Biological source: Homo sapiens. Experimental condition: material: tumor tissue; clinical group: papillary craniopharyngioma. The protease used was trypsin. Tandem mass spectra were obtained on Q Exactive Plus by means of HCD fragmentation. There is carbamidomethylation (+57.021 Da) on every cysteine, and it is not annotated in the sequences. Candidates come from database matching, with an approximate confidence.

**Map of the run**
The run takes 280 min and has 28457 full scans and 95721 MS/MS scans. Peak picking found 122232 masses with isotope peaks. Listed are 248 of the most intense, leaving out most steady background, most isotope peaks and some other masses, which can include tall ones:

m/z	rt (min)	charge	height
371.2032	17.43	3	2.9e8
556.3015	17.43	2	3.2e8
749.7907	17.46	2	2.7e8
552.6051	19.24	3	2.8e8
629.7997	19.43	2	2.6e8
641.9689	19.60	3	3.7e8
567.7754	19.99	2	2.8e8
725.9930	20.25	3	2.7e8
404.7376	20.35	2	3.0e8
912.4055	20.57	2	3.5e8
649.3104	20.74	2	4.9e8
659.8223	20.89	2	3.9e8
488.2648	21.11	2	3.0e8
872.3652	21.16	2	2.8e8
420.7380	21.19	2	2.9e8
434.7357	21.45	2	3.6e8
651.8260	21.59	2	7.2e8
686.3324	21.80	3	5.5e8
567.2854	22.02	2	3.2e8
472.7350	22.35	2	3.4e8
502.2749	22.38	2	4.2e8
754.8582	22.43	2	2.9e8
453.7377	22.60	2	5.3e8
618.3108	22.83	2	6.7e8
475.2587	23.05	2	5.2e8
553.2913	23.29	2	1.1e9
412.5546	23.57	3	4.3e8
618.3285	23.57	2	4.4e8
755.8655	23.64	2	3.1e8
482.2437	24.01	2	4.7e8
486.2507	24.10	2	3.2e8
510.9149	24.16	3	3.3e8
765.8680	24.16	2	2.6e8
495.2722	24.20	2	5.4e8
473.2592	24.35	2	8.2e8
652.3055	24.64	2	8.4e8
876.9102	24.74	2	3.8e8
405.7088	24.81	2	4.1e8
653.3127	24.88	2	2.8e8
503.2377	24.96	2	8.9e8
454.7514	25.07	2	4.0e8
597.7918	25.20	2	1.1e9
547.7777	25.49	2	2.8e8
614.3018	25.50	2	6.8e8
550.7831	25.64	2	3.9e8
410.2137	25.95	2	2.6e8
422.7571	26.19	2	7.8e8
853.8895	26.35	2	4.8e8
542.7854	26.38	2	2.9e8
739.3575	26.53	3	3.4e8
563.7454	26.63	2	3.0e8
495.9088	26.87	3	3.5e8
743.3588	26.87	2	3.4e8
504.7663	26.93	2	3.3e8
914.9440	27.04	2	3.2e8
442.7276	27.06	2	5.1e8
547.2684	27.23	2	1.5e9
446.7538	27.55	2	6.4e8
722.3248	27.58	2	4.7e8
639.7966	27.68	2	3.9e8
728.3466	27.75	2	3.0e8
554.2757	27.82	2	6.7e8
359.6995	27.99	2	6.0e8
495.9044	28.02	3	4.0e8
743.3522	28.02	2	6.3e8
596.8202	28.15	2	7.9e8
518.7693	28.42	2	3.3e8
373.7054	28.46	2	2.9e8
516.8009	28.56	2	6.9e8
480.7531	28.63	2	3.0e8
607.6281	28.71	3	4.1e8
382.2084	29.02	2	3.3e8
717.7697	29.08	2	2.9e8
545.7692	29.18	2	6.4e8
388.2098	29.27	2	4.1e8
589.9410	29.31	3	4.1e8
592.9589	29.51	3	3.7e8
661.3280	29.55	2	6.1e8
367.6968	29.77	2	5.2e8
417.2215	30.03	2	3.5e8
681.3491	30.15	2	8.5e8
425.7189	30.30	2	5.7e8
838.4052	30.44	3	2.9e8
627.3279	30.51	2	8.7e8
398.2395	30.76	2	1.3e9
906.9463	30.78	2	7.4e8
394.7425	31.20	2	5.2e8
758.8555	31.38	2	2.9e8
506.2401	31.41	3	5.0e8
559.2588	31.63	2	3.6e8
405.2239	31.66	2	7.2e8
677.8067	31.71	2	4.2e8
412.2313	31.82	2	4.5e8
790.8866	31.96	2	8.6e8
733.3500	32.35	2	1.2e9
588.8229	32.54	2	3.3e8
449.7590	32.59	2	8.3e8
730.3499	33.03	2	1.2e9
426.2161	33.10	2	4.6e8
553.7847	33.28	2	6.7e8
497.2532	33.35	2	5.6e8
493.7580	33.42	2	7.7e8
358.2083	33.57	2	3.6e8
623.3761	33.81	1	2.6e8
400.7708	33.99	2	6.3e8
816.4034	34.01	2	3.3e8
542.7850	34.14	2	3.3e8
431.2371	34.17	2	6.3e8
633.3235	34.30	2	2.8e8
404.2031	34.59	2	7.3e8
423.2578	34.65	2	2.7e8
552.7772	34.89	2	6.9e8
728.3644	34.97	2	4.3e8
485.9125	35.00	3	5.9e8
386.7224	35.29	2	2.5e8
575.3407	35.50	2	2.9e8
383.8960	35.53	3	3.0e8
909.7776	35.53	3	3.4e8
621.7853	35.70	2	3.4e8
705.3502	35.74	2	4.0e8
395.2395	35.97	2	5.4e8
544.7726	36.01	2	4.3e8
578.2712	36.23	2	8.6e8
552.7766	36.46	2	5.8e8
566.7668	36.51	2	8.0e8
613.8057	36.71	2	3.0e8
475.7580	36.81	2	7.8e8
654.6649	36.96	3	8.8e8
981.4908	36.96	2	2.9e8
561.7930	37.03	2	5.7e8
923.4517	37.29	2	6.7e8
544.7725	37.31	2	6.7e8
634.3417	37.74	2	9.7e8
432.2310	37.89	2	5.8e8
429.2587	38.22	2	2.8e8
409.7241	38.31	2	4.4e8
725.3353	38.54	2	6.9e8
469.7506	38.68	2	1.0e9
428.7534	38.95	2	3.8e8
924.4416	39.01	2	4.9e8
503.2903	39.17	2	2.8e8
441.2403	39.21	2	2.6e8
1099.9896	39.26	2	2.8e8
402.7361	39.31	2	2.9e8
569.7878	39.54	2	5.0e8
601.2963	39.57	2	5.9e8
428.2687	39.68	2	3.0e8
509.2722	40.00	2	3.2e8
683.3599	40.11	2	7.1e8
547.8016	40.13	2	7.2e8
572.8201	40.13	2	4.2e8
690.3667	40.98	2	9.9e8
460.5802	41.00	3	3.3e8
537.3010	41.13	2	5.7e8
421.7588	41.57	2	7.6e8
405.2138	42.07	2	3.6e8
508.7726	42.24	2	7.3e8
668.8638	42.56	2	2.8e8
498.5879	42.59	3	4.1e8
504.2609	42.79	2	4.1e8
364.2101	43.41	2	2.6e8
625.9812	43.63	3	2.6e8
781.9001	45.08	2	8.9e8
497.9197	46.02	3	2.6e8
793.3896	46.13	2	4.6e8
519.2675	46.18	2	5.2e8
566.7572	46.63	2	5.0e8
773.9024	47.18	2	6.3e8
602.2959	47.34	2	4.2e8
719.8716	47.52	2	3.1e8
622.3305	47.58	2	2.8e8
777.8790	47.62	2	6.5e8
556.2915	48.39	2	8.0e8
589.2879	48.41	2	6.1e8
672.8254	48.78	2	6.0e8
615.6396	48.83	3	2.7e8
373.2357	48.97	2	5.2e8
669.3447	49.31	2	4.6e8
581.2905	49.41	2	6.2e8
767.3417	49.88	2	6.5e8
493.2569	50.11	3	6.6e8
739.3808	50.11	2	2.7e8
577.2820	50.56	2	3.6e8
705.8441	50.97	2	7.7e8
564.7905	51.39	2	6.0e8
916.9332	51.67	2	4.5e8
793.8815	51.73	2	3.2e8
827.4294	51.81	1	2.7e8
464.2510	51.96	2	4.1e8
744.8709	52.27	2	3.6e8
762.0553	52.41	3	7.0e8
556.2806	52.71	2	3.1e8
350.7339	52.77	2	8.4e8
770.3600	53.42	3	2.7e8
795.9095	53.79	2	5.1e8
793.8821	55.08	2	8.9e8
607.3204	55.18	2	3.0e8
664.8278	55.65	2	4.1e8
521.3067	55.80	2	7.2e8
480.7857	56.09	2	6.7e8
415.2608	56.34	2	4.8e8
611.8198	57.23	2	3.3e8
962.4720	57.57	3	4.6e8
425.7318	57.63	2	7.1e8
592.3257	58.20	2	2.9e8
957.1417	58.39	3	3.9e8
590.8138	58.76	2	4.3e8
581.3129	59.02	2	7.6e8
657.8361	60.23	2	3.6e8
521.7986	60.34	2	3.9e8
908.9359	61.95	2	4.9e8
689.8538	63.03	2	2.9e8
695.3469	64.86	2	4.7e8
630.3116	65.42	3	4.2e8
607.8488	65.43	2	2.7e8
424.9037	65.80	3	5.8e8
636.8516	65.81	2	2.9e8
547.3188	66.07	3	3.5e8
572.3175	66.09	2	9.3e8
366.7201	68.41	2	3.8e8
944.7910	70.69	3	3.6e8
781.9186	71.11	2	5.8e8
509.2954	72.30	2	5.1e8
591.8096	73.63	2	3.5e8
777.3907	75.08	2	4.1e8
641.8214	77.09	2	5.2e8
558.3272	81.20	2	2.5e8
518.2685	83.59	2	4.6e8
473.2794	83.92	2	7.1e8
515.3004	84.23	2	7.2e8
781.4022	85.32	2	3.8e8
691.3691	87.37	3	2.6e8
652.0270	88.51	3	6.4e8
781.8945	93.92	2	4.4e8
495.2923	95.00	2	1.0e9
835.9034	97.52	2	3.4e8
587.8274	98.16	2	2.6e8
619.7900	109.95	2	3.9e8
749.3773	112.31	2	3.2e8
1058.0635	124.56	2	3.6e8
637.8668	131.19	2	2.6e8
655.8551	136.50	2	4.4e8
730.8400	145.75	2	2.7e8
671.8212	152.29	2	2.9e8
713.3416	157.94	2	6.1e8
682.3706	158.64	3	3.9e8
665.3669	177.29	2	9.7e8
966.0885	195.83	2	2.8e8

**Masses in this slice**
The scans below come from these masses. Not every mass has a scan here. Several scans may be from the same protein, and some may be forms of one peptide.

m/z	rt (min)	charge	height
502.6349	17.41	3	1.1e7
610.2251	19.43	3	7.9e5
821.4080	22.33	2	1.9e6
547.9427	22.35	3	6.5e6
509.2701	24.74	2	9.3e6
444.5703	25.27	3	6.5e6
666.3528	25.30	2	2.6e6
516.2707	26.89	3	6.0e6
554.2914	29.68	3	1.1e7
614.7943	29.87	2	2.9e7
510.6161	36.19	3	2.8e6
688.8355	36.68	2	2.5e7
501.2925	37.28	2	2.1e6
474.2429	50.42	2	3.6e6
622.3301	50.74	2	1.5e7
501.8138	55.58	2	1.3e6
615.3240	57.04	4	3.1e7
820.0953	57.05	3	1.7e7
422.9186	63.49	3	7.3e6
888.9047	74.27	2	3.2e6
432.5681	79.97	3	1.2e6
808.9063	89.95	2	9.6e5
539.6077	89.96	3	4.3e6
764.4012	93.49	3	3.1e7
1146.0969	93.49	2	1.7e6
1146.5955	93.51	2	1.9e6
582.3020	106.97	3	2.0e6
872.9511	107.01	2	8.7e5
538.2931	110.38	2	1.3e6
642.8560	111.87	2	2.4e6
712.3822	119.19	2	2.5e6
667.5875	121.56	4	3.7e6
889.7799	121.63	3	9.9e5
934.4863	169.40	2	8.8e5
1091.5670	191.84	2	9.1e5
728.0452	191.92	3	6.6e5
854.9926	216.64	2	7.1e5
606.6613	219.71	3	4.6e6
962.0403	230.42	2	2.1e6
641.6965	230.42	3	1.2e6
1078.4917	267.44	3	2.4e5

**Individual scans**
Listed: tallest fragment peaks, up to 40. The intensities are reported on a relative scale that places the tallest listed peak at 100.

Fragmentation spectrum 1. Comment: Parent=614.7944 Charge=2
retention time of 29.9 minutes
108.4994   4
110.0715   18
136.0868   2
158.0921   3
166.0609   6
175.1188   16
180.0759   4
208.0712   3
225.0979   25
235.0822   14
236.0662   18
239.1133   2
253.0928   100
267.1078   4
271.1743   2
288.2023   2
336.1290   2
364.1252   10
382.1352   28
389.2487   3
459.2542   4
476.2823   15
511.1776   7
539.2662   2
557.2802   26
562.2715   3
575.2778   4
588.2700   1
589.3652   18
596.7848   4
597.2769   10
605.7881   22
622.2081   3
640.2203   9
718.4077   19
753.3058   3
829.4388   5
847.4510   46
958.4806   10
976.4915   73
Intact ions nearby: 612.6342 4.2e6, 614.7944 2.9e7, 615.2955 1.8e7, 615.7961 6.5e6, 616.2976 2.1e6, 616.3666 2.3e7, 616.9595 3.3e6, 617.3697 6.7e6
Peptide call: N(deam)HEEEISTLR (99%)
Fragment ions:
- y1, 175.12
- y2, 288.20
- y3, 389.25
- y4, 476.28
- y5, 589.37
- y6, 718.41
- y7, 847.45
- y8, 976.49
- y9++, 557.28
- b2, 253.09
- b3, 382.14
- b4, 511.18
- b5, 640.22
- b6, 753.31
- y1-NH3, 158.09
- y2-NH3, 271.17
- y4-NH3, 459.25
- y7-H2O, 829.44
- y8-H2O, 958.48
- b2-H2O, 235.08
- b2-NH3, 236.07
- b3-H2O, 364.13
- b5-H2O, 622.21
- a2, 225.10
- prec-H2O++, 605.79
- internal HE-CO, 239.11
- internal HE, 267.11
- imm. H, 110.07

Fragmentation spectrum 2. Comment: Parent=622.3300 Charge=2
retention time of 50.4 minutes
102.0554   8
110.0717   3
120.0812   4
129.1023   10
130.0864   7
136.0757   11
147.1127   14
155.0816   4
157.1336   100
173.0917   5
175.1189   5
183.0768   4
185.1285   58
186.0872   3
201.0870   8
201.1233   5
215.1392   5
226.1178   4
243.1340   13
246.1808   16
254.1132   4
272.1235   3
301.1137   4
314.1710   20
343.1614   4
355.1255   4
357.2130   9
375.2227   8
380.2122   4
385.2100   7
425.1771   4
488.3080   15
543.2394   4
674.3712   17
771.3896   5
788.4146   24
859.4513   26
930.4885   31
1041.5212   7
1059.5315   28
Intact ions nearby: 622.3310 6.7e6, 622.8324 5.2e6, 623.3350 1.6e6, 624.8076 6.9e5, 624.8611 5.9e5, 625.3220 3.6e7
Peptide call: ALEAANGELEVK (99%)
Fragment ions:
- y1, 147.11
- y2, 246.18
- y3, 375.22
- y4, 488.31
- y6, 674.37
- y7, 788.41
- y8, 859.45
- y9, 930.49
- y10, 1059.53
- b2, 185.13
- b3, 314.17
- b4, 385.21
- y1-H2O, 129.10
- y1-NH3, 130.09
- y3-H2O, 357.21
- y7-NH3, 771.39
- y10-H2O, 1041.52
- a2, 157.13
- internal EA-CO, 173.09
- internal EA-H2O, 183.08
- internal AN, 186.09
- internal EA, 201.09
- internal LE-CO, 215.14
- internal LE, 243.13
- internal EAA-H2O, 254.11
- internal EAA, 272.12
- internal NGE, 301.11
- imm. E, 102.06

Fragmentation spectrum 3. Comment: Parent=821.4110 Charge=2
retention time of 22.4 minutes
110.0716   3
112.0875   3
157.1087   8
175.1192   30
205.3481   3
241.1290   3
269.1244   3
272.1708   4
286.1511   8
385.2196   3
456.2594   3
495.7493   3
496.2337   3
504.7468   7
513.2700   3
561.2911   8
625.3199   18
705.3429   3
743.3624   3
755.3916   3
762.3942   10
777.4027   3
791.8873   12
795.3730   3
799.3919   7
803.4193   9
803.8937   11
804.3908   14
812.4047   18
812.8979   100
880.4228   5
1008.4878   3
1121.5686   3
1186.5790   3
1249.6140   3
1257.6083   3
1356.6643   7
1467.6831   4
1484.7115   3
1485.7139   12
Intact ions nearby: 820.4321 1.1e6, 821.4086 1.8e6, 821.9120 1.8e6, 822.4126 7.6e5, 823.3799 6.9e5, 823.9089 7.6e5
Peptide call: REVAGHTEQLQMSR (99%)
Fragment ions:
- y1, 175.12
- y6, 762.39
- y10, 1186.58
- y11, 1257.61
- y12, 1356.66
- y13, 1485.71
- y13++, 743.36
- b2, 286.15
- b3, 385.22
- b4, 456.26
- b5, 513.27
- b8, 880.42
- b9, 1008.49
- b9++, 504.75
- b10, 1121.57
- b10++, 561.29
- b11, 1249.61
- b11++, 625.32
- b13, 1467.68
- y1-H2O, 157.11
- b2-NH3, 269.12
- b9-H2O++, 495.75
- b9-NH3++, 496.23
- prec-H2O++, 812.40
- prec-NH3++, 812.90
- imm. H, 110.07
- imm. R-NH3, 112.09

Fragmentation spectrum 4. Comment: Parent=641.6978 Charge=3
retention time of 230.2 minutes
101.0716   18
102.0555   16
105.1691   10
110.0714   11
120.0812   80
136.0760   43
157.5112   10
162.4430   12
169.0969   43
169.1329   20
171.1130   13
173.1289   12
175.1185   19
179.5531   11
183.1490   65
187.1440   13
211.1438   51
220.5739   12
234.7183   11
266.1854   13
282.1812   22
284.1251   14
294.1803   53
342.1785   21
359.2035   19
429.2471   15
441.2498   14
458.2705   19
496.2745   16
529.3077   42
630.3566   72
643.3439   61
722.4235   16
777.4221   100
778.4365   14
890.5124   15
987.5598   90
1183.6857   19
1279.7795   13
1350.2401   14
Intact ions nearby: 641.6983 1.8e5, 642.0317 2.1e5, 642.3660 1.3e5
Peptide call: VDPALFPPVPLFTAVPSR (99%)
Fragment ions:
- y1, 175.12
- y3, 359.20
- y4, 458.27
- y5, 529.31
- y6, 630.36
- y7, 777.42
- y8, 890.51
- y9, 987.56
- y11, 1183.69
- b5, 496.27
- b6, 643.34
- y3-NH3, 342.18
- y4-NH3, 441.25
- internal PA, 169.10
- internal AV, 171.11
- internal PL-CO, 183.15
- internal PL, 211.14
- internal PAL, 282.18
- internal DPA, 284.13
- internal PPV, 294.18
- internal PALF, 429.25
- imm. F, 120.08

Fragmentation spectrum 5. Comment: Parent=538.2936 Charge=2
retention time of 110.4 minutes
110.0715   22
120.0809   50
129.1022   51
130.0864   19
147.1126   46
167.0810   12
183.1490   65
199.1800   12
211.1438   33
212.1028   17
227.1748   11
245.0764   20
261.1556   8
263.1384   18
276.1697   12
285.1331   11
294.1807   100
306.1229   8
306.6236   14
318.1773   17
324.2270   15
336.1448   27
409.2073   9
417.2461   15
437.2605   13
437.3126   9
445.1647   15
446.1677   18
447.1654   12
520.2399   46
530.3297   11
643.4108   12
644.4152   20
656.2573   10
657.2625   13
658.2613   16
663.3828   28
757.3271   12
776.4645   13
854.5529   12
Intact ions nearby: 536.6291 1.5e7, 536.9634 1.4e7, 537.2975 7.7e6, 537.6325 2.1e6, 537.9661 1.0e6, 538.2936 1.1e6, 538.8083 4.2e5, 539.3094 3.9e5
Peptide call: DSPIAGFLQK (90%)
Fragment ions:
- y1, 147.11
- y6, 663.38
- y7, 776.46
- y8++, 437.26
- y1-H2O, 129.10
- y1-NH3, 130.09
- imm. F, 120.08

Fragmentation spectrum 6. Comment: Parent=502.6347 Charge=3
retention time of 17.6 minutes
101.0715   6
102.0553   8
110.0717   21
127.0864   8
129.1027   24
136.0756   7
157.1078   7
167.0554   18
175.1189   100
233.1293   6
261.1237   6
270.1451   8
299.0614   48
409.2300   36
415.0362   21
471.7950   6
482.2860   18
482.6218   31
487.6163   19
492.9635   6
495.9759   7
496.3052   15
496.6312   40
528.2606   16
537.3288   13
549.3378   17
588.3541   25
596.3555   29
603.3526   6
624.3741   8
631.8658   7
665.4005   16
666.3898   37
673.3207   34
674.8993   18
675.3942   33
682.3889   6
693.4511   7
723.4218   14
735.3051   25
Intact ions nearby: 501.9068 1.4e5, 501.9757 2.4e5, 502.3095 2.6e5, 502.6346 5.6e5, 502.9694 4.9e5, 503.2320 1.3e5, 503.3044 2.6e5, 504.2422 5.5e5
Peptide call: not identified

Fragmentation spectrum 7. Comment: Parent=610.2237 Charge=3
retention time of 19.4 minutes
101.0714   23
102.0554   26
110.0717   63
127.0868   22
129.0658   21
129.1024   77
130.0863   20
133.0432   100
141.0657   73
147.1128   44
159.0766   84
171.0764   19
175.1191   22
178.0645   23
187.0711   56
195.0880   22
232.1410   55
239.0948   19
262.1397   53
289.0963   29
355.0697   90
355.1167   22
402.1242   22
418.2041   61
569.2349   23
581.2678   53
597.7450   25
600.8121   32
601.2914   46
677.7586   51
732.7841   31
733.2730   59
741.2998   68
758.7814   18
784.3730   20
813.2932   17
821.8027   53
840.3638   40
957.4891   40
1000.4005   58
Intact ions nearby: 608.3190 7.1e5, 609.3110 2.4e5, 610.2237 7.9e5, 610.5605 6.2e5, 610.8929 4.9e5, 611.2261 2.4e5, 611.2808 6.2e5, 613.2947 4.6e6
Peptide call: GECQCGHCVCYGEGR (99%)
Fragment ions:
- y1, 175.12
- y2, 232.14
- y4, 418.20
- y5, 581.27
- y6, 741.30
- y7, 840.36
- y8, 1000.40
- y9++, 569.23
- y10++, 597.75
- y11++, 677.76
- y13++, 821.80
- b2, 187.07
- y12-H2O++, 732.78
- y12-NH3++, 733.27
- y13-NH3++, 813.29
- a2, 159.08
- internal GH, 195.09
- internal CQ, 289.10
- internal CGH, 355.12
- imm. Q, 101.07
- imm. E, 102.06
- imm. H, 110.07
- imm. C(cam), 133.04

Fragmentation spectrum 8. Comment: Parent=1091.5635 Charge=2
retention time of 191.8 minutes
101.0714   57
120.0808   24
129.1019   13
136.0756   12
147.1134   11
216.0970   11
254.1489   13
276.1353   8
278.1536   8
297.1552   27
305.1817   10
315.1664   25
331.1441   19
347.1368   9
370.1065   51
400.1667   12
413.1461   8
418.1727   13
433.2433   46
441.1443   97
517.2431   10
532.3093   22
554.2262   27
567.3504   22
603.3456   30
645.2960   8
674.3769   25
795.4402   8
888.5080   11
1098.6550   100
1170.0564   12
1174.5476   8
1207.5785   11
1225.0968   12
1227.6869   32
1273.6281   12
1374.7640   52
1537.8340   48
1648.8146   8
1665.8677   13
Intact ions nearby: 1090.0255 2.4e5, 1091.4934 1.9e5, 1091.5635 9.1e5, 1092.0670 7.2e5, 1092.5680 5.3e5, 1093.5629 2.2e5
Peptide call: VSQMAQYFEPLTLAAVGAASK (99%)
Fragment ions:
- y1, 147.11
- y3, 305.18
- y5, 433.24
- y6, 532.31
- y7, 603.35
- y8, 674.38
- y10, 888.51
- y12, 1098.66
- y13, 1227.69
- y14, 1374.76
- y15, 1537.83
- y16, 1665.87
- b3, 315.17
- b5, 517.24
- b6, 645.30
- y1-H2O, 129.10
- b3-H2O, 297.16
- internal SQ, 216.10
- internal QMA, 331.14
- internal SQM, 347.14
- internal SQMA, 418.17
- internal PLTLAA, 567.35
- imm. Q, 101.07
- imm. F, 120.08
- imm. Y, 136.08

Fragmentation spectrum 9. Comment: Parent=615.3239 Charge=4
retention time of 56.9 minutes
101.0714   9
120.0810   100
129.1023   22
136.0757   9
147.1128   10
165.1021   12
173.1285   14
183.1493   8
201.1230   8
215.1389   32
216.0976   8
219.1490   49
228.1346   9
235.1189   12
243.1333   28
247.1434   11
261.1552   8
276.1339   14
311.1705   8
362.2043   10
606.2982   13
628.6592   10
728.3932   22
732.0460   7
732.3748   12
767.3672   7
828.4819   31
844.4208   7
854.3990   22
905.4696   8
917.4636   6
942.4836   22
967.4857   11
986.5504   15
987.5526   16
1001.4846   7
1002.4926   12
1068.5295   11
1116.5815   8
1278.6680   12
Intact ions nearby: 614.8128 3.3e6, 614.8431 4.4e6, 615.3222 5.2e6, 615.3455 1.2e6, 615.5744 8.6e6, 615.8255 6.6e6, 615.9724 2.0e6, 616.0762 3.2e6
Peptide call: VFQSLPHENKPLTLSNYQTNK (99%)
Fragment ions:
- y1, 147.11
- y2, 261.16
- y3, 362.20
- y6, 767.37
- y7, 854.40
- y8, 967.49
- y9, 1068.53
- y11, 1278.67
- y16++, 942.48
- y16+++, 628.66
- b2, 247.14
- y1-H2O, 129.10
- a2, 219.15
- internal SL-CO, 173.13
- internal SL, 201.12
- internal LT, 215.14
- internal QS, 216.10
- internal PH, 235.12
- internal FQ, 276.13
- internal PHENK, 606.30
- imm. Q, 101.07
- imm. F, 120.08
- imm. Y, 136.08

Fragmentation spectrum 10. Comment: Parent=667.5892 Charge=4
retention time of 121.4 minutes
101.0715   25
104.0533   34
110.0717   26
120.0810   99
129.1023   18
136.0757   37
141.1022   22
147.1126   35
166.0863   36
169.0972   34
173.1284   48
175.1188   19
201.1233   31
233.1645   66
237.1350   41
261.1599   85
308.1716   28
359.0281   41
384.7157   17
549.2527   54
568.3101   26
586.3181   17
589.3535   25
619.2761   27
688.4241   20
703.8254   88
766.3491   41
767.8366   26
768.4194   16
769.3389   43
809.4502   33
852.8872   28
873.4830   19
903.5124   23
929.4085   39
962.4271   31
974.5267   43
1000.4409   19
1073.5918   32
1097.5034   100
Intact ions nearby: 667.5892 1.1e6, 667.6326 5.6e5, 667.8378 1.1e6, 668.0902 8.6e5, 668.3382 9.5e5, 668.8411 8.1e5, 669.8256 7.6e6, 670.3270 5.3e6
Peptide call: VHAIQCDVRDPDMVQNTVSELIK (90%)
Fragment ions:
- y1, 147.11
- y5, 589.35
- y6, 688.42
- y8, 903.51
- b2, 237.14
- b3, 308.17
- b12++, 703.83
- b13++, 769.34
- y1-H2O, 129.10
- imm. Q, 101.07
- imm. M, 104.05
- imm. H, 110.07

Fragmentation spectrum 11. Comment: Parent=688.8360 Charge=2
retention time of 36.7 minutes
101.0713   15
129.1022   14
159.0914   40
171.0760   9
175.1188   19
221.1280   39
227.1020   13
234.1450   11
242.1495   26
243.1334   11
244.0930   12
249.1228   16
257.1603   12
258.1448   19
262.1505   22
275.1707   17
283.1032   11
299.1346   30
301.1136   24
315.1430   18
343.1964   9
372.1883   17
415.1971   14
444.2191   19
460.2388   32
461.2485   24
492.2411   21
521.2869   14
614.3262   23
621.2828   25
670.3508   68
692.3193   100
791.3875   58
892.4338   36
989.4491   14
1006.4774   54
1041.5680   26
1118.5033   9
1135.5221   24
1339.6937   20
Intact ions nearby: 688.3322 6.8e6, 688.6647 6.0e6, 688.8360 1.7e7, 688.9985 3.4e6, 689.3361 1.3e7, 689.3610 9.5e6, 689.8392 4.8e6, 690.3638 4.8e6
Peptide call: QLENTISEMSPK (90%)
Fragment ions:
- y7, 791.39
- y8, 892.43
- y9, 1006.48
- y10, 1135.52
- b2, 242.15
- y1-H2O, 129.10
- y4-H2O, 444.22
- y9-NH3, 989.45
- y10-NH3, 1118.50
- a1, 101.07
- a3, 343.20

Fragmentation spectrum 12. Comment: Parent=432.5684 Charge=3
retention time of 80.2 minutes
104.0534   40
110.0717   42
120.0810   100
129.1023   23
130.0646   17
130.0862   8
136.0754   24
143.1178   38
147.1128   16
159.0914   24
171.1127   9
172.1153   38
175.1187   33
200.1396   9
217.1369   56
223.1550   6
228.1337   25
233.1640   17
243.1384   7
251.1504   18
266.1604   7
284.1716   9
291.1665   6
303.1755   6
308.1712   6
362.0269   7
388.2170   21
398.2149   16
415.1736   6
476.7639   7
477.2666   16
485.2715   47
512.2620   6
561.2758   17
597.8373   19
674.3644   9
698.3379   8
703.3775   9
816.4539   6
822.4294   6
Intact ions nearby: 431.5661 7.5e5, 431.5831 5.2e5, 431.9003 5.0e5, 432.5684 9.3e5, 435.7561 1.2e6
Peptide call: IHFNWLPPSGK (99%)
Fragment ions:
- y1, 147.11
- y3, 291.17
- y4, 388.22
- y5, 485.27
- y5++, 243.14
- b2, 251.15
- b3, 398.21
- b4, 512.26
- b5, 698.34
- y1-H2O, 129.10
- y1-NH3, 130.09
- a2, 223.16
- imm. H, 110.07
- imm. F, 120.08
- imm. W, 159.09

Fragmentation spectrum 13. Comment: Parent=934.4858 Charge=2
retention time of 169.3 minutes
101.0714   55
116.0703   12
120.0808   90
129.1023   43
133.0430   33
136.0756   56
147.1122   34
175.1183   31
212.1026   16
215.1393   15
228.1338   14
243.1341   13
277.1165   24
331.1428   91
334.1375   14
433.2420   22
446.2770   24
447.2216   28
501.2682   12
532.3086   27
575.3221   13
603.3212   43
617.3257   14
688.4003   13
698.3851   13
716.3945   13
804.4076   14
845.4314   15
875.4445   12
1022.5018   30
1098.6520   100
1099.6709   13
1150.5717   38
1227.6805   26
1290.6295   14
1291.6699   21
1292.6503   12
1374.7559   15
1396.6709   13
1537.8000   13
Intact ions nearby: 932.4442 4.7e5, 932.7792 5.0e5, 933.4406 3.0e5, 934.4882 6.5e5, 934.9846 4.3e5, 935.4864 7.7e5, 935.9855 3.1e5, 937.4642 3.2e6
Compared with scan 8, the neutral mass is about 314.16 Da lighter. Recurring here: scan 8's y1, y5, y6, y12, y13 and y14. Moved by the same mass: scan 8's b6 to 331.14 (b3 here).
Peptide call: MAQYFEPLTLAAVGAASK (90%)
Fragment ions:
- y1, 147.11
- y5, 433.24
- y6, 532.31
- y12, 1098.65
- y13, 1227.68
- y14, 1374.76
- y15, 1537.80
- b3, 331.14
- y1-H2O, 129.10
- internal LT, 215.14
- internal AVG, 228.13
- internal FE, 277.12
- imm. Q, 101.07
- imm. F, 120.08
- imm. Y, 136.08

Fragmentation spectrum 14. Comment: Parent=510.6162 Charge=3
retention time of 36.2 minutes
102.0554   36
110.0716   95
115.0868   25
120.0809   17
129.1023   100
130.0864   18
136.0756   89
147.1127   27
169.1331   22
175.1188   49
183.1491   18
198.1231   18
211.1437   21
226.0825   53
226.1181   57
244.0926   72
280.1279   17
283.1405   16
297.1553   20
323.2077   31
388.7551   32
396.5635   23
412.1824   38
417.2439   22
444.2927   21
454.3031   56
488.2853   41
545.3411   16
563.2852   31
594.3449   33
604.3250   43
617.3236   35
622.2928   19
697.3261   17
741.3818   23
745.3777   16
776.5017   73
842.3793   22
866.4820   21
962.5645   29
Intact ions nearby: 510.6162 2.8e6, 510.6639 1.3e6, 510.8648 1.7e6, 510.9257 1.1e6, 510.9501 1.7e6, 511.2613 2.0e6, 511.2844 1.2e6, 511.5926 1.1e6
Peptide call: ENVPQGEPPKPPLK (90%)
Fragment ions:
- y1, 147.11
- y4, 454.30
- y7, 776.50
- y7++, 388.76
- y9, 962.56
- y11++, 594.34
- y11+++, 396.56
- b2, 244.09
- y1-H2O, 129.10
- y1-NH3, 130.09
- b2-H2O, 226.08
- a1, 102.06
- internal PQG, 283.14
- internal PPK, 323.21
- internal PQGE, 412.18

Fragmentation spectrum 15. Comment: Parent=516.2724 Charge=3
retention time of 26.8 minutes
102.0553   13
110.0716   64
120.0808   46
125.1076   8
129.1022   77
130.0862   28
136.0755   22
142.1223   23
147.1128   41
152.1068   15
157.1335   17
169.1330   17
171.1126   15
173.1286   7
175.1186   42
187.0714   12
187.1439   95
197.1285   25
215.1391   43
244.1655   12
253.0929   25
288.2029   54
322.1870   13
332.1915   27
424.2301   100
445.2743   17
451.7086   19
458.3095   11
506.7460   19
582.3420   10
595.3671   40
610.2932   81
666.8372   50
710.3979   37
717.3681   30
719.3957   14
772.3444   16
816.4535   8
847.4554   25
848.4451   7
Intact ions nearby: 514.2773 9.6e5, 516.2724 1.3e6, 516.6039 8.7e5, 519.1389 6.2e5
Peptide call: LTIGEGQ(deam)QHHLGGAK (75%); alternatively LTIGEGQQ(deam)HHLGGAK (20%)
Fragment ions, assuming the first:
- y1, 147.11
- y4, 332.19
- y5, 445.27
- y6, 582.34
- y7, 719.40
- y8, 847.46
- y8++, 424.23
- y12++, 610.29
- y13++, 666.84
- y14++, 717.37
- b2, 215.14
- y1-H2O, 129.10
- y1-NH3, 130.09
- b2-H2O, 197.13
- a2, 187.14
- internal IG, 171.11
- internal GE, 187.07
- imm. E, 102.06
- imm. H, 110.07

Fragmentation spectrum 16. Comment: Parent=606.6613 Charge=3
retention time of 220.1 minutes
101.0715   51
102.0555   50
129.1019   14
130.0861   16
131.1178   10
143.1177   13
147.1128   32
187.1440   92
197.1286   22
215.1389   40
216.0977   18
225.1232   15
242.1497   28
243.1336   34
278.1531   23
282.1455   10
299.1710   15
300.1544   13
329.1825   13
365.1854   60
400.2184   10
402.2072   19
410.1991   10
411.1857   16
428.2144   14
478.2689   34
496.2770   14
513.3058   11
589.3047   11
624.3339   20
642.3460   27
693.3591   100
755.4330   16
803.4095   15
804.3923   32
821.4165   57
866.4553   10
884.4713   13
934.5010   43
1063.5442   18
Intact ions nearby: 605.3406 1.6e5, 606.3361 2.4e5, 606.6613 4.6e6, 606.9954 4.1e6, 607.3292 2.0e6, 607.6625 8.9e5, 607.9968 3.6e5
Peptide call: TLQGLEIELQSQLSMK (50%); alternatively TIQGLEIELQSQLSMK (50%)
Fragment ions, assuming the first:
- y1, 147.11
- y2, 278.15
- y3, 365.19
- y4, 478.27
- y6, 693.36
- y7, 821.42
- y8, 934.50
- y9, 1063.54
- b2, 215.14
- b4, 400.22
- b5, 513.31
- b6, 642.35
- b7, 755.43
- b8, 884.47
- y1-H2O, 129.10
- y1-NH3, 130.09
- y5-NH3, 589.30
- y7-H2O, 803.41
- y7-NH3, 804.39
- y7-H2O++, 402.21
- b2-H2O, 197.13
- b5-NH3, 496.28
- b6-H2O, 624.33
- b8-H2O, 866.46
- a2, 187.14
- internal QS, 216.10
- internal LE-H2O, 225.12
- internal LQ, 242.15
- internal LE, 243.13
- internal GLE-H2O, 282.15
- internal LQG, 299.17
- internal GLE, 300.15
- internal LQS, 329.18
- internal QGLE, 428.21
- imm. Q, 101.07
- imm. E, 102.06

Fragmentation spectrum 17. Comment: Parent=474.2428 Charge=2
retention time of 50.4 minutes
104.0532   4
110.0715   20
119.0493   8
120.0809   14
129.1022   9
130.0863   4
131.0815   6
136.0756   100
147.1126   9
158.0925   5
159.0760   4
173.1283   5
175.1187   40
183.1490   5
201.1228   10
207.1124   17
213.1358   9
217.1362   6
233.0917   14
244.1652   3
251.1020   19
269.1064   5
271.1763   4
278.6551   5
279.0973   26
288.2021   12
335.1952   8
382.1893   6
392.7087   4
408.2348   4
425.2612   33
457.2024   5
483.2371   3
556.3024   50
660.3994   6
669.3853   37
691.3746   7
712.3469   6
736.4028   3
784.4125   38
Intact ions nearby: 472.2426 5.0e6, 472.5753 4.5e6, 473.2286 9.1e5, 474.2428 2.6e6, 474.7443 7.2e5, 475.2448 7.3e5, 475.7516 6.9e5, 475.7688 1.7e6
Peptide call: YDIMHLR (99%)
Fragment ions:
- y1, 175.12
- y2, 288.20
- y3, 425.26
- y4, 556.30
- y4++, 278.66
- y5, 669.39
- y5++, 335.20
- y6, 784.41
- y6++, 392.71
- b2, 279.10
- y1-NH3, 158.09
- y2-NH3, 271.18
- y3-NH3, 408.23
- a2, 251.10
- internal MH, 269.11
- internal IMH, 382.19
- imm. M, 104.05
- imm. H, 110.07
- imm. Y, 136.08

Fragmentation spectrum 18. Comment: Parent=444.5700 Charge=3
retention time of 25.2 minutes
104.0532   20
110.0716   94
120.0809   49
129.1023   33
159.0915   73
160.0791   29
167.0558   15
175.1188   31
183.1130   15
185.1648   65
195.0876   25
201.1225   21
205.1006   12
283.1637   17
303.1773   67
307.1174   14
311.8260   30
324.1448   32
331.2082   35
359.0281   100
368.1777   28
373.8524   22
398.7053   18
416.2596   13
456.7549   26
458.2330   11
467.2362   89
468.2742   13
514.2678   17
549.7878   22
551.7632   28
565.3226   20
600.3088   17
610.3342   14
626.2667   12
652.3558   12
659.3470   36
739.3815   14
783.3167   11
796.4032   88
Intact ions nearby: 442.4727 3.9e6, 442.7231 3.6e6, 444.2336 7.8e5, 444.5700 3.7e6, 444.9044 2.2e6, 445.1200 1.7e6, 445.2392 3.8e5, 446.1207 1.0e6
Peptide call: VIWHGSSPHGVR (99%)
Fragment ions:
- y1, 175.12
- y3, 331.21
- y4, 468.27
- y5, 565.32
- y5++, 283.16
- y6, 652.36
- y7, 739.38
- y8, 796.40
- y8++, 398.71
- y9++, 467.24
- y9+++, 311.83
- y10+++, 373.85
- y9-H2O++, 458.23
- y10-NH3++, 551.76
- a2, 185.16
- internal HG, 195.09
- internal WH, 324.14
- imm. H, 110.07
- imm. W, 159.09

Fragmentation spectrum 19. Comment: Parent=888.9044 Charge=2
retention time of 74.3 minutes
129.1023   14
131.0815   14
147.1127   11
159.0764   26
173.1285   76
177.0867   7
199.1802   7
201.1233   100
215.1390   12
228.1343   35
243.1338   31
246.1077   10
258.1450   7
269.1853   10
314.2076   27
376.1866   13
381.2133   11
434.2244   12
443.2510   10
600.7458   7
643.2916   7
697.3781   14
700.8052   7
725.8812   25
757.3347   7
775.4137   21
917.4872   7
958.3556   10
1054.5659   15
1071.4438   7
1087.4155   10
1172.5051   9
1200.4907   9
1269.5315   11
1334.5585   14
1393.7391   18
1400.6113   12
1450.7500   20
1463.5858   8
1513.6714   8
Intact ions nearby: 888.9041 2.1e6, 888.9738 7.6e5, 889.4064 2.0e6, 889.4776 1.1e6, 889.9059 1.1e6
Peptide call: SLLEGQEDHYNNLSAS (90%)
Fragment ions:
- y2, 177.09
- y12, 1334.56
- y13, 1463.59
- b2, 201.12
- b3, 314.21
- b4, 443.25
- b10, 1172.51
- b12, 1400.61
- b12++, 700.81
- b13, 1513.67
- b13++, 757.33
- y2-H2O, 159.08
- y3-H2O, 246.11
- b11-NH3, 1269.53
- a2, 173.13
- internal LE-CO, 215.14
- internal NL, 228.13
- internal LE, 243.13

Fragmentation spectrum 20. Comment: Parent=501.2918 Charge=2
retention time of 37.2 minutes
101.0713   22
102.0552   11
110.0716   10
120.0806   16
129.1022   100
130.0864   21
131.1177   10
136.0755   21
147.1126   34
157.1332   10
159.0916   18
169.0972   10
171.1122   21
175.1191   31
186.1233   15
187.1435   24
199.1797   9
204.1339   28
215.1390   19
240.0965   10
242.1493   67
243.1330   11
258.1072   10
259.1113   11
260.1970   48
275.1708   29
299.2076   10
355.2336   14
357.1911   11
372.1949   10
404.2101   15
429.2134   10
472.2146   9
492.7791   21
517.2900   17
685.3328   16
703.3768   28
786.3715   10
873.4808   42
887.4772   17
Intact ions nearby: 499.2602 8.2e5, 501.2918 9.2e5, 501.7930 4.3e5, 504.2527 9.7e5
Peptide call: KGIWLEAGK (99%)
Fragment ions:
- y1, 147.11
- y2, 204.13
- y3, 275.17
- y4, 404.21
- y6, 703.38
- y8, 873.48
- b2, 186.12
- b3, 299.21
- y1-H2O, 129.10
- y1-NH3, 130.09
- b2-NH3, 169.10
- prec-NH3++, 492.78
- internal EAG-H2O, 240.10
- internal EAG, 258.11
- internal GIW, 357.19
- internal WLE, 429.21
- imm. E, 102.06
- imm. W, 159.09

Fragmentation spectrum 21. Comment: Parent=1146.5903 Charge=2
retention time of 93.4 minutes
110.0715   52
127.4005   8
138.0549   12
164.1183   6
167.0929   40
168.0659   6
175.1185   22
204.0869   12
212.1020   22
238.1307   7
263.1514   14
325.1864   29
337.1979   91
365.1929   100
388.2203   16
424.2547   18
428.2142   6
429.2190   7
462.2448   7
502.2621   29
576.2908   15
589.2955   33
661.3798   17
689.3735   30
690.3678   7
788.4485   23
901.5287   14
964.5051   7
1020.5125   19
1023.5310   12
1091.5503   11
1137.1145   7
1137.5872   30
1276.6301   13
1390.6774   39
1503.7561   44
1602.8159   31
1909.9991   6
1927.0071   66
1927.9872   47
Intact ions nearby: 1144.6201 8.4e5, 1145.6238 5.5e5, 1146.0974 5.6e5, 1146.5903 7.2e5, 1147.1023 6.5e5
Peptide call: VAGHPNIVINNAAGNFISPTER selected as M+1 (90%)
Fragment ions:
- y1, 175.12
- y4, 502.26
- y5, 589.30
- y9, 1020.51
- y10, 1091.55
- y12, 1276.63
- y13, 1390.68
- y14, 1503.76
- y15, 1602.82
- y18, 1927.01
- b4, 365.19
- b5, 462.24
- b6, 576.29
- b7, 689.37
- b8, 788.45
- b9, 901.53
- y19-H2O++, 1023.53
- a4, 337.20
- a7, 661.38
- prec-NH3++, 1137.59
- internal PN, 212.10
- internal PNI, 325.19
- internal PNIV, 424.25
- imm. H, 110.07

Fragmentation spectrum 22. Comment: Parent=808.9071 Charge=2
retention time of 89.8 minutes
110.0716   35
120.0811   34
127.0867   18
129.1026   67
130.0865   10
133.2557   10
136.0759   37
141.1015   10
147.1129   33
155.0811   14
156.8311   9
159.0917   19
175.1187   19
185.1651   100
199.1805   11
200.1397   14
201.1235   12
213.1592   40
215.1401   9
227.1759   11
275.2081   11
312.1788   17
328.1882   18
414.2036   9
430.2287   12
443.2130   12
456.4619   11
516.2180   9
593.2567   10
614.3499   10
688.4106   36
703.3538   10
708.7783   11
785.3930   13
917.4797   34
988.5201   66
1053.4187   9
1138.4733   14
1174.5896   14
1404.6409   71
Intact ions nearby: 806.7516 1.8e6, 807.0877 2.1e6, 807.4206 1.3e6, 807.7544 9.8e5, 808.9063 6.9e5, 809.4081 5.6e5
Peptide call: IVDDWANDGWGLKK (99%)
Fragment ions:
- y1, 147.11
- y2, 275.21
- y6, 688.41
- y8, 917.48
- y9, 988.52
- y10, 1174.59
- y12, 1404.64
- b2, 213.16
- b3, 328.19
- b4, 443.21
- y1-H2O, 129.10
- y1-NH3, 130.09
- a2, 185.17
- imm. W, 159.09

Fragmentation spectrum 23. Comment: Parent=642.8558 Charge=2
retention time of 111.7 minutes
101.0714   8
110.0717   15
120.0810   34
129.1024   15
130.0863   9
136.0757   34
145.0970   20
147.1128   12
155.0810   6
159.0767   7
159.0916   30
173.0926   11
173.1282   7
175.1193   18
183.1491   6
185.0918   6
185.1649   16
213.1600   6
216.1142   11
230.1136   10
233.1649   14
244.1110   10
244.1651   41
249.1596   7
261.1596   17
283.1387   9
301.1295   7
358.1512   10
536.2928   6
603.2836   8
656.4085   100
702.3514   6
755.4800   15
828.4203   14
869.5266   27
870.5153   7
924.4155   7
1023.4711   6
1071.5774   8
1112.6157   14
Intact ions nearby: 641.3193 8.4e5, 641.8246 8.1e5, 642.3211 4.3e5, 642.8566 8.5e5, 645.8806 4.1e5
Peptide call: TAGWNVPIGTLR (99%)
Fragment ions:
- y1, 175.12
- y6, 656.41
- y7, 755.48
- y8, 869.53
- y10, 1112.62
- b2, 173.09
- b3, 230.11
- b2-H2O, 155.08
- a2, 145.10
- internal GT, 159.08
- internal WN, 301.13
- internal GWN, 358.15
- imm. W, 159.09

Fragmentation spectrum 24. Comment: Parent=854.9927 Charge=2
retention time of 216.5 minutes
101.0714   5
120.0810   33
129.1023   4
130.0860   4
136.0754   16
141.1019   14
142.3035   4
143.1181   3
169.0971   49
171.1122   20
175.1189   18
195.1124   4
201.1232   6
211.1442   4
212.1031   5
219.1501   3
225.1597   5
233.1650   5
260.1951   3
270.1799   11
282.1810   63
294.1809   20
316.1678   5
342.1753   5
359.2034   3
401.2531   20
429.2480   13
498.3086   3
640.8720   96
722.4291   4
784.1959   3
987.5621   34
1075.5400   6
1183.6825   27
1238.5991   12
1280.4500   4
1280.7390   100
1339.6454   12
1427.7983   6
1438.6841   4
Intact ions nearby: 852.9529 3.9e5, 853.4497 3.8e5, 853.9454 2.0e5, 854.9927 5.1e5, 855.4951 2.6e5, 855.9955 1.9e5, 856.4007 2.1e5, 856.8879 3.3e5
Compared with scan 4, this peptide measures about 214.10 Da lighter. Shared peaks include scan 4's y1, y3, y9 and y11. Moved by the same mass: that scan's b5 to 282.18 (b3 here), b6 to 429.25 (b4 here).
Peptide call: PALFPPVPLFTAVPSR (90%)
Fragment ions:
- y1, 175.12
- y3, 359.20
- y9, 987.56
- y11, 1183.68
- y12, 1280.74
- y12++, 640.87
- y13, 1427.80
- b2, 169.10
- b3, 282.18
- b4, 429.25
- b7, 722.43
- y3-NH3, 342.18
- a2, 141.10
- a4, 401.25
- internal AV-CO, 143.12
- internal AV, 171.11
- internal PP, 195.11
- internal PL, 211.14
- internal PPV, 294.18
- imm. F, 120.08

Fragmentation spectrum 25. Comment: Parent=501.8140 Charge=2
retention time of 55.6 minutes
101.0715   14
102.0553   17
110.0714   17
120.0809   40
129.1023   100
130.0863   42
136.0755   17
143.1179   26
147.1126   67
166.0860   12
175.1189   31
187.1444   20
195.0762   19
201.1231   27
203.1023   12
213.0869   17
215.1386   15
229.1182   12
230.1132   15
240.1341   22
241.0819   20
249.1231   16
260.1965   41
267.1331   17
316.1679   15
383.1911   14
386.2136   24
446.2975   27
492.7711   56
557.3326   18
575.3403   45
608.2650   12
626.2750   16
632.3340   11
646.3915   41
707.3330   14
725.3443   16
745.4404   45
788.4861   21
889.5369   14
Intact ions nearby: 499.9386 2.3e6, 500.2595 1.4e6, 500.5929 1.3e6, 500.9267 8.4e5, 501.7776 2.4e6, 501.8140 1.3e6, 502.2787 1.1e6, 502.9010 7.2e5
Peptide call: ITSTLQVLK (99%)
Fragment ions:
- y1, 147.11
- y2, 260.20
- y7, 788.49
- y8, 889.54
- b2, 215.14
- y1-H2O, 129.10
- y1-NH3, 130.09
- a2, 187.14
- imm. Q, 101.07

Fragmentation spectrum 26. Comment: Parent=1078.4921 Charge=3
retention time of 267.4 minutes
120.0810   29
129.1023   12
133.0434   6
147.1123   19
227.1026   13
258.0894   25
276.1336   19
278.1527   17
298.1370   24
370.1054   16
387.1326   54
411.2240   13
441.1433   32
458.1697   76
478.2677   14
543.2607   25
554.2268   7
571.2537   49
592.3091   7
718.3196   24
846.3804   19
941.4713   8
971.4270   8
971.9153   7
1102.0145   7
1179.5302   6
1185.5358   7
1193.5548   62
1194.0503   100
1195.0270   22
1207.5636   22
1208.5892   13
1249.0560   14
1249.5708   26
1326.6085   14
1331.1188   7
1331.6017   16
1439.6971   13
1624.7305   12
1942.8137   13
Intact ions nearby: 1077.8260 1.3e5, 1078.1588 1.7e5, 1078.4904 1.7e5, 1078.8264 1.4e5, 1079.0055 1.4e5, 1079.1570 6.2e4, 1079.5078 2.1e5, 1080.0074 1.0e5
Peptide call: no confident match

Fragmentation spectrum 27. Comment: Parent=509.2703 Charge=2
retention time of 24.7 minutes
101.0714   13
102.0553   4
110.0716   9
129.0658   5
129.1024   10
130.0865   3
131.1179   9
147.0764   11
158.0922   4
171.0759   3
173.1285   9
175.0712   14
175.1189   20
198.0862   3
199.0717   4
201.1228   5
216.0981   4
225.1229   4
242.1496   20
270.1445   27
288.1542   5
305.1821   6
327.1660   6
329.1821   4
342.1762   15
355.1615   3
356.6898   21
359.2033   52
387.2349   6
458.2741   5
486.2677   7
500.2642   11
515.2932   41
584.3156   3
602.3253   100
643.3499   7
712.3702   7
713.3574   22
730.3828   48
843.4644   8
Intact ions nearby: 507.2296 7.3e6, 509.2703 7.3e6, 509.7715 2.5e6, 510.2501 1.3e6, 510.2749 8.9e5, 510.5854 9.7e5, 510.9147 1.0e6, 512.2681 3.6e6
Peptide call: SSLQSGVPSR (99%)
Fragment ions:
- y1, 175.12
- y3, 359.20
- y4, 458.27
- y5, 515.29
- y6, 602.33
- y7, 730.38
- y8, 843.46
- b2, 175.07
- b3, 288.15
- y1-NH3, 158.09
- y3-NH3, 342.18
- y6-H2O, 584.32
- y7-H2O, 712.37
- y7-NH3, 713.36
- y7-H2O++, 356.69
- b3-H2O, 270.14
- a2, 147.08
- prec-H2O++, 500.26
- internal SL-CO, 173.13
- internal QS-H2O, 198.09
- internal SL, 201.12
- internal QS, 216.10
- internal LQ, 242.15
- internal SLQ, 329.18
- imm. Q, 101.07

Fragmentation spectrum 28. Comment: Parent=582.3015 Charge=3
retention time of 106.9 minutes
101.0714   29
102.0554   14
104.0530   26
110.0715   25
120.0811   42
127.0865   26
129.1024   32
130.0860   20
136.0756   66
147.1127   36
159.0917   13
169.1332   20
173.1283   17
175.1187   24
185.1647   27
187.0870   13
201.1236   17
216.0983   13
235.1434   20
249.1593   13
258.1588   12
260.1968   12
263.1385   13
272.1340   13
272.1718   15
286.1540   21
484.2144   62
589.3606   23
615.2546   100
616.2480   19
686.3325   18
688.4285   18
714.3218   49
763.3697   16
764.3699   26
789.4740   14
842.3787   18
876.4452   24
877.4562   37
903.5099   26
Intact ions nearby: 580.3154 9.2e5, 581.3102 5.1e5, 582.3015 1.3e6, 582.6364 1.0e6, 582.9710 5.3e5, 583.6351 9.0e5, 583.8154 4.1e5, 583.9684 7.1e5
Compared with scan 10, this peptide measures about 922.45 Da lighter. Recurring here: scan 10's y1, y5, y6 and y8.
Peptide call: RDPDMVQNTVSELIK (99%)
Fragment ions:
- y1, 147.11
- y2, 260.20
- y5, 589.36
- y6, 688.43
- y7, 789.47
- y8, 903.51
- b2, 272.13
- b4, 484.21
- b5, 615.25
- b6, 714.32
- b7, 842.38
- y1-H2O, 129.10
- y1-NH3, 130.09
- a6, 686.33
- internal TV-CO, 173.13
- internal TV, 201.12
- internal NT, 216.10
- imm. Q, 101.07
- imm. E, 102.06
- imm. M, 104.05

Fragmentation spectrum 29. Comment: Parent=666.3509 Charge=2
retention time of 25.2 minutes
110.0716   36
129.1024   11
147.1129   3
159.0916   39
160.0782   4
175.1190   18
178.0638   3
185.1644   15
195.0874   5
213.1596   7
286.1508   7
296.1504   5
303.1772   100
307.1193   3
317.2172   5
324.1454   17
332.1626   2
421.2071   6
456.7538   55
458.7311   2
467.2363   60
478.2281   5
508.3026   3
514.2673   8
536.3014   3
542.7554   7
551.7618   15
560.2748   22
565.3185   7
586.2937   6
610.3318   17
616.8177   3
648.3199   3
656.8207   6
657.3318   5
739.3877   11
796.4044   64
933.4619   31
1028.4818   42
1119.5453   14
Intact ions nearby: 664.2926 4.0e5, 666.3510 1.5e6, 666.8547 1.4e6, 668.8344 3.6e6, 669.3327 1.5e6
The same neutral mass as scan 18, at another charge and at about the same time. The peaks in common include that scan's y1, y5, y7, y8 and y9++.
Peptide call: VIWHGSSPHGVR (99%)
Fragment ions:
- y1, 175.12
- y5, 565.32
- y7, 739.39
- y8, 796.40
- y9, 933.46
- y9++, 467.24
- y10, 1119.55
- y10++, 560.27
- y11++, 616.82
- b2, 213.16
- b4, 536.30
- y10-NH3++, 551.76
- a2, 185.16
- a4, 508.30
- internal HG, 195.09
- internal WH-CO, 296.15
- internal WH, 324.15
- imm. H, 110.07
- imm. W, 159.09

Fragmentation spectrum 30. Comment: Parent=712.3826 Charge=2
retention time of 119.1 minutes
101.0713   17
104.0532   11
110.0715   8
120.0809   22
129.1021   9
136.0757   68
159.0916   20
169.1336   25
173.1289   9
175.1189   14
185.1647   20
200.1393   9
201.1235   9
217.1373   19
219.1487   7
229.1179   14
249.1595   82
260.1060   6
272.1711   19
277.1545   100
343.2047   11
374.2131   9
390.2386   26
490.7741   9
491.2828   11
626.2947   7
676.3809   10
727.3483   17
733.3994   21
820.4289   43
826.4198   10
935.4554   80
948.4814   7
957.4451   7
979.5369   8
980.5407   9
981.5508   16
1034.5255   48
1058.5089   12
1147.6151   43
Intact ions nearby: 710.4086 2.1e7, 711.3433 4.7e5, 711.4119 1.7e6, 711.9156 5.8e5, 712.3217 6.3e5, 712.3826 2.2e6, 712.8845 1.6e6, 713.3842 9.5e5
Peptide call: IYLVDSGGAYLPR (99%)
Fragment ions:
- y1, 175.12
- y2, 272.17
- y6, 676.38
- y7, 733.40
- y8, 820.43
- y9, 935.46
- y10, 1034.53
- y11, 1147.62
- b2, 277.15
- b3, 390.24
- a2, 249.16
- imm. Y, 136.08

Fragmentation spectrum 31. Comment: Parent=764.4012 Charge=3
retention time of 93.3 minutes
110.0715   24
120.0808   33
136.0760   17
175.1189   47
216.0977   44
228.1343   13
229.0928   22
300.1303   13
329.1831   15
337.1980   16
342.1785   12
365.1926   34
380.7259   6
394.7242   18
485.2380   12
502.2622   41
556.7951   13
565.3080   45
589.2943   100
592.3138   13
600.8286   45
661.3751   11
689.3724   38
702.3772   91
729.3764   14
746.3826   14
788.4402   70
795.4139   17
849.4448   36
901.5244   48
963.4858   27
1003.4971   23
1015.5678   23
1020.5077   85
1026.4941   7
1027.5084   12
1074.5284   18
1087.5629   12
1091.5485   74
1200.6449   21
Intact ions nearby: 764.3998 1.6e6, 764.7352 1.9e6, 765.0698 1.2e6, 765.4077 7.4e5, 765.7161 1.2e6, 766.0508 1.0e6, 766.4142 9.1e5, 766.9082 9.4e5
Peptide call: VAGHPNIVINNAAGNFISPTER (99%)
Fragment ions:
- y1, 175.12
- y4, 502.26
- y5, 589.29
- y6, 702.38
- y7, 849.44
- y8, 963.49
- y9, 1020.51
- y10, 1091.55
- b3, 228.13
- b4, 365.19
- b7, 689.37
- b8, 788.44
- b8++, 394.72
- b9, 901.52
- b10, 1015.57
- b11++, 565.31
- b12, 1200.64
- b12++, 600.83
- b16++, 795.41
- y4-NH3, 485.24
- y10-NH3, 1074.53
- y21-H2O++, 1087.56
- b11-NH3++, 556.80
- b12-NH3++, 592.31
- a4, 337.20
- a7, 661.38
- internal NN, 229.09
- internal NNA, 300.13
- internal INN, 342.18
- imm. H, 110.07
- imm. F, 120.08

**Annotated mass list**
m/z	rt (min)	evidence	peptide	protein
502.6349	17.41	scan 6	no label	-
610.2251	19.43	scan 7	GECQCGHCVCYGEGR	ITGB4
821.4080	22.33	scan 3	REVAGHTEQLQMSR	KRT19 (or a close relative)
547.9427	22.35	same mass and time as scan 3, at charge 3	REVAGHTEQLQMSR	KRT19 (or a close relative)
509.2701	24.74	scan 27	SSLQSGVPSR	IGKV1-6 (or a close relative)
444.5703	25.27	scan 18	VIWHGSSPHGVR	COL15A1
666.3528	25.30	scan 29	VIWHGSSPHGVR	COL15A1
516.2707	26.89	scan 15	LTIGEGQ(deam)QHHLGGAK (site uncertain)	FGG
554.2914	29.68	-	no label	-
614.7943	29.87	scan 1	N(deam)HEEEISTLR	KRT19 (or a close relative)
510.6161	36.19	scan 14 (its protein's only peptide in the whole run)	ENVPQGEPPKPPLK	IFI27L2 (rests on one peptide)
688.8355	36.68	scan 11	QLENTISEMSPK	KIAA1217
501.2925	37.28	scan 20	KGIWLEAGK	TLN1
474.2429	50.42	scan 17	YDIMHLR	NDUFA9
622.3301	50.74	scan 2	ALEAANGELEVK	KRT19 (or a close relative)
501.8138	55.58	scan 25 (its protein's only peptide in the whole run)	ITSTLQVLK	PDZD8 (rests on one peptide)
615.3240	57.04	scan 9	VFQSLPHENKPLTLSNYQTNK	CSTB
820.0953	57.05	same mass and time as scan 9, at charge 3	VFQSLPHENKPLTLSNYQTNK	CSTB
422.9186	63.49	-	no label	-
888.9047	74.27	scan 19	SLLEGQEDHYNNLSAS	KRT19 (or a close relative)
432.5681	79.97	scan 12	IHFNWLPPSGK	ITGB4
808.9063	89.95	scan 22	IVDDWANDGWGLKK	CANX
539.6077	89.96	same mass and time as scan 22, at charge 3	IVDDWANDGWGLKK	CANX
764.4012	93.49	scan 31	VAGHPNIVINNAAGNFISPTER	DECR1
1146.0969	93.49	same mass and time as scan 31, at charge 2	VAGHPNIVINNAAGNFISPTER	DECR1
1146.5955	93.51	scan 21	VAGHPNIVINNAAGNFISPTER selected as M+1	DECR1
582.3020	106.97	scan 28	RDPDMVQNTVSELIK	DECR1
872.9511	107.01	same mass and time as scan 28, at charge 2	RDPDMVQNTVSELIK	DECR1
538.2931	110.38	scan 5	DSPIAGFLQK	MCEE
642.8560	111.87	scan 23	TAGWNVPIGTLR	LTF
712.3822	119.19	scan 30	IYLVDSGGAYLPR	MCCC2
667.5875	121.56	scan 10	VHAIQCDVRDPDMVQNTVSELIK	DECR1
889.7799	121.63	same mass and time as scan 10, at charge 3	VHAIQCDVRDPDMVQNTVSELIK	DECR1
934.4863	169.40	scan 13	MAQYFEPLTLAAVGAASK	TLN1
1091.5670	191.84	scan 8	VSQMAQYFEPLTLAAVGAASK	TLN1
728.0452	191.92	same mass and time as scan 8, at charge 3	VSQMAQYFEPLTLAAVGAASK	TLN1
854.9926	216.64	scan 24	PALFPPVPLFTAVPSR	MOGS
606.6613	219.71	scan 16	TLQGLEIELQSQLSMK (I or L uncertain)	KRT19 (or a close relative)
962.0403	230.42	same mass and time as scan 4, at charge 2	VDPALFPPVPLFTAVPSR	MOGS
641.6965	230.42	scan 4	VDPALFPPVPLFTAVPSR	MOGS
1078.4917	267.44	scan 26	no label	-

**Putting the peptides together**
- Scans 1, 2, 3, 16 and 19: 5 peptides of Keratin, type I cytoskeletal 19 (KRT19, P08727). These scans cover residues 100-111, 217-226, 280-293, 302-317 and 382-397 of its 400 residues. 1 of the peptides could also come from a close relative.
- Scans 4 and 24: 2 peptides of Mannosyl-oligosaccharide glucosidase (MOGS, Q13724). These scans cover residues 424-441 of its 837 residues.
- Scans 7 and 12: 2 peptides of Integrin beta-4 (ITGB4, P16144). These scans cover residues 516-530 and 1143-1153 of its 1822 residues.
- Scans 8, 13 and 20: 3 peptides of Talin-1 (TLN1, Q9Y490). These scans cover residues 58-66 and 1731-1751 of its 2541 residues.
- Scans 10, 21, 28 and 31: 3 peptides of 2,4-dienoyl-CoA reductase [(3E)-enoyl-CoA-producing], mitochondrial (DECR1, Q16698). These scans cover residues 111-155 of its 335 residues.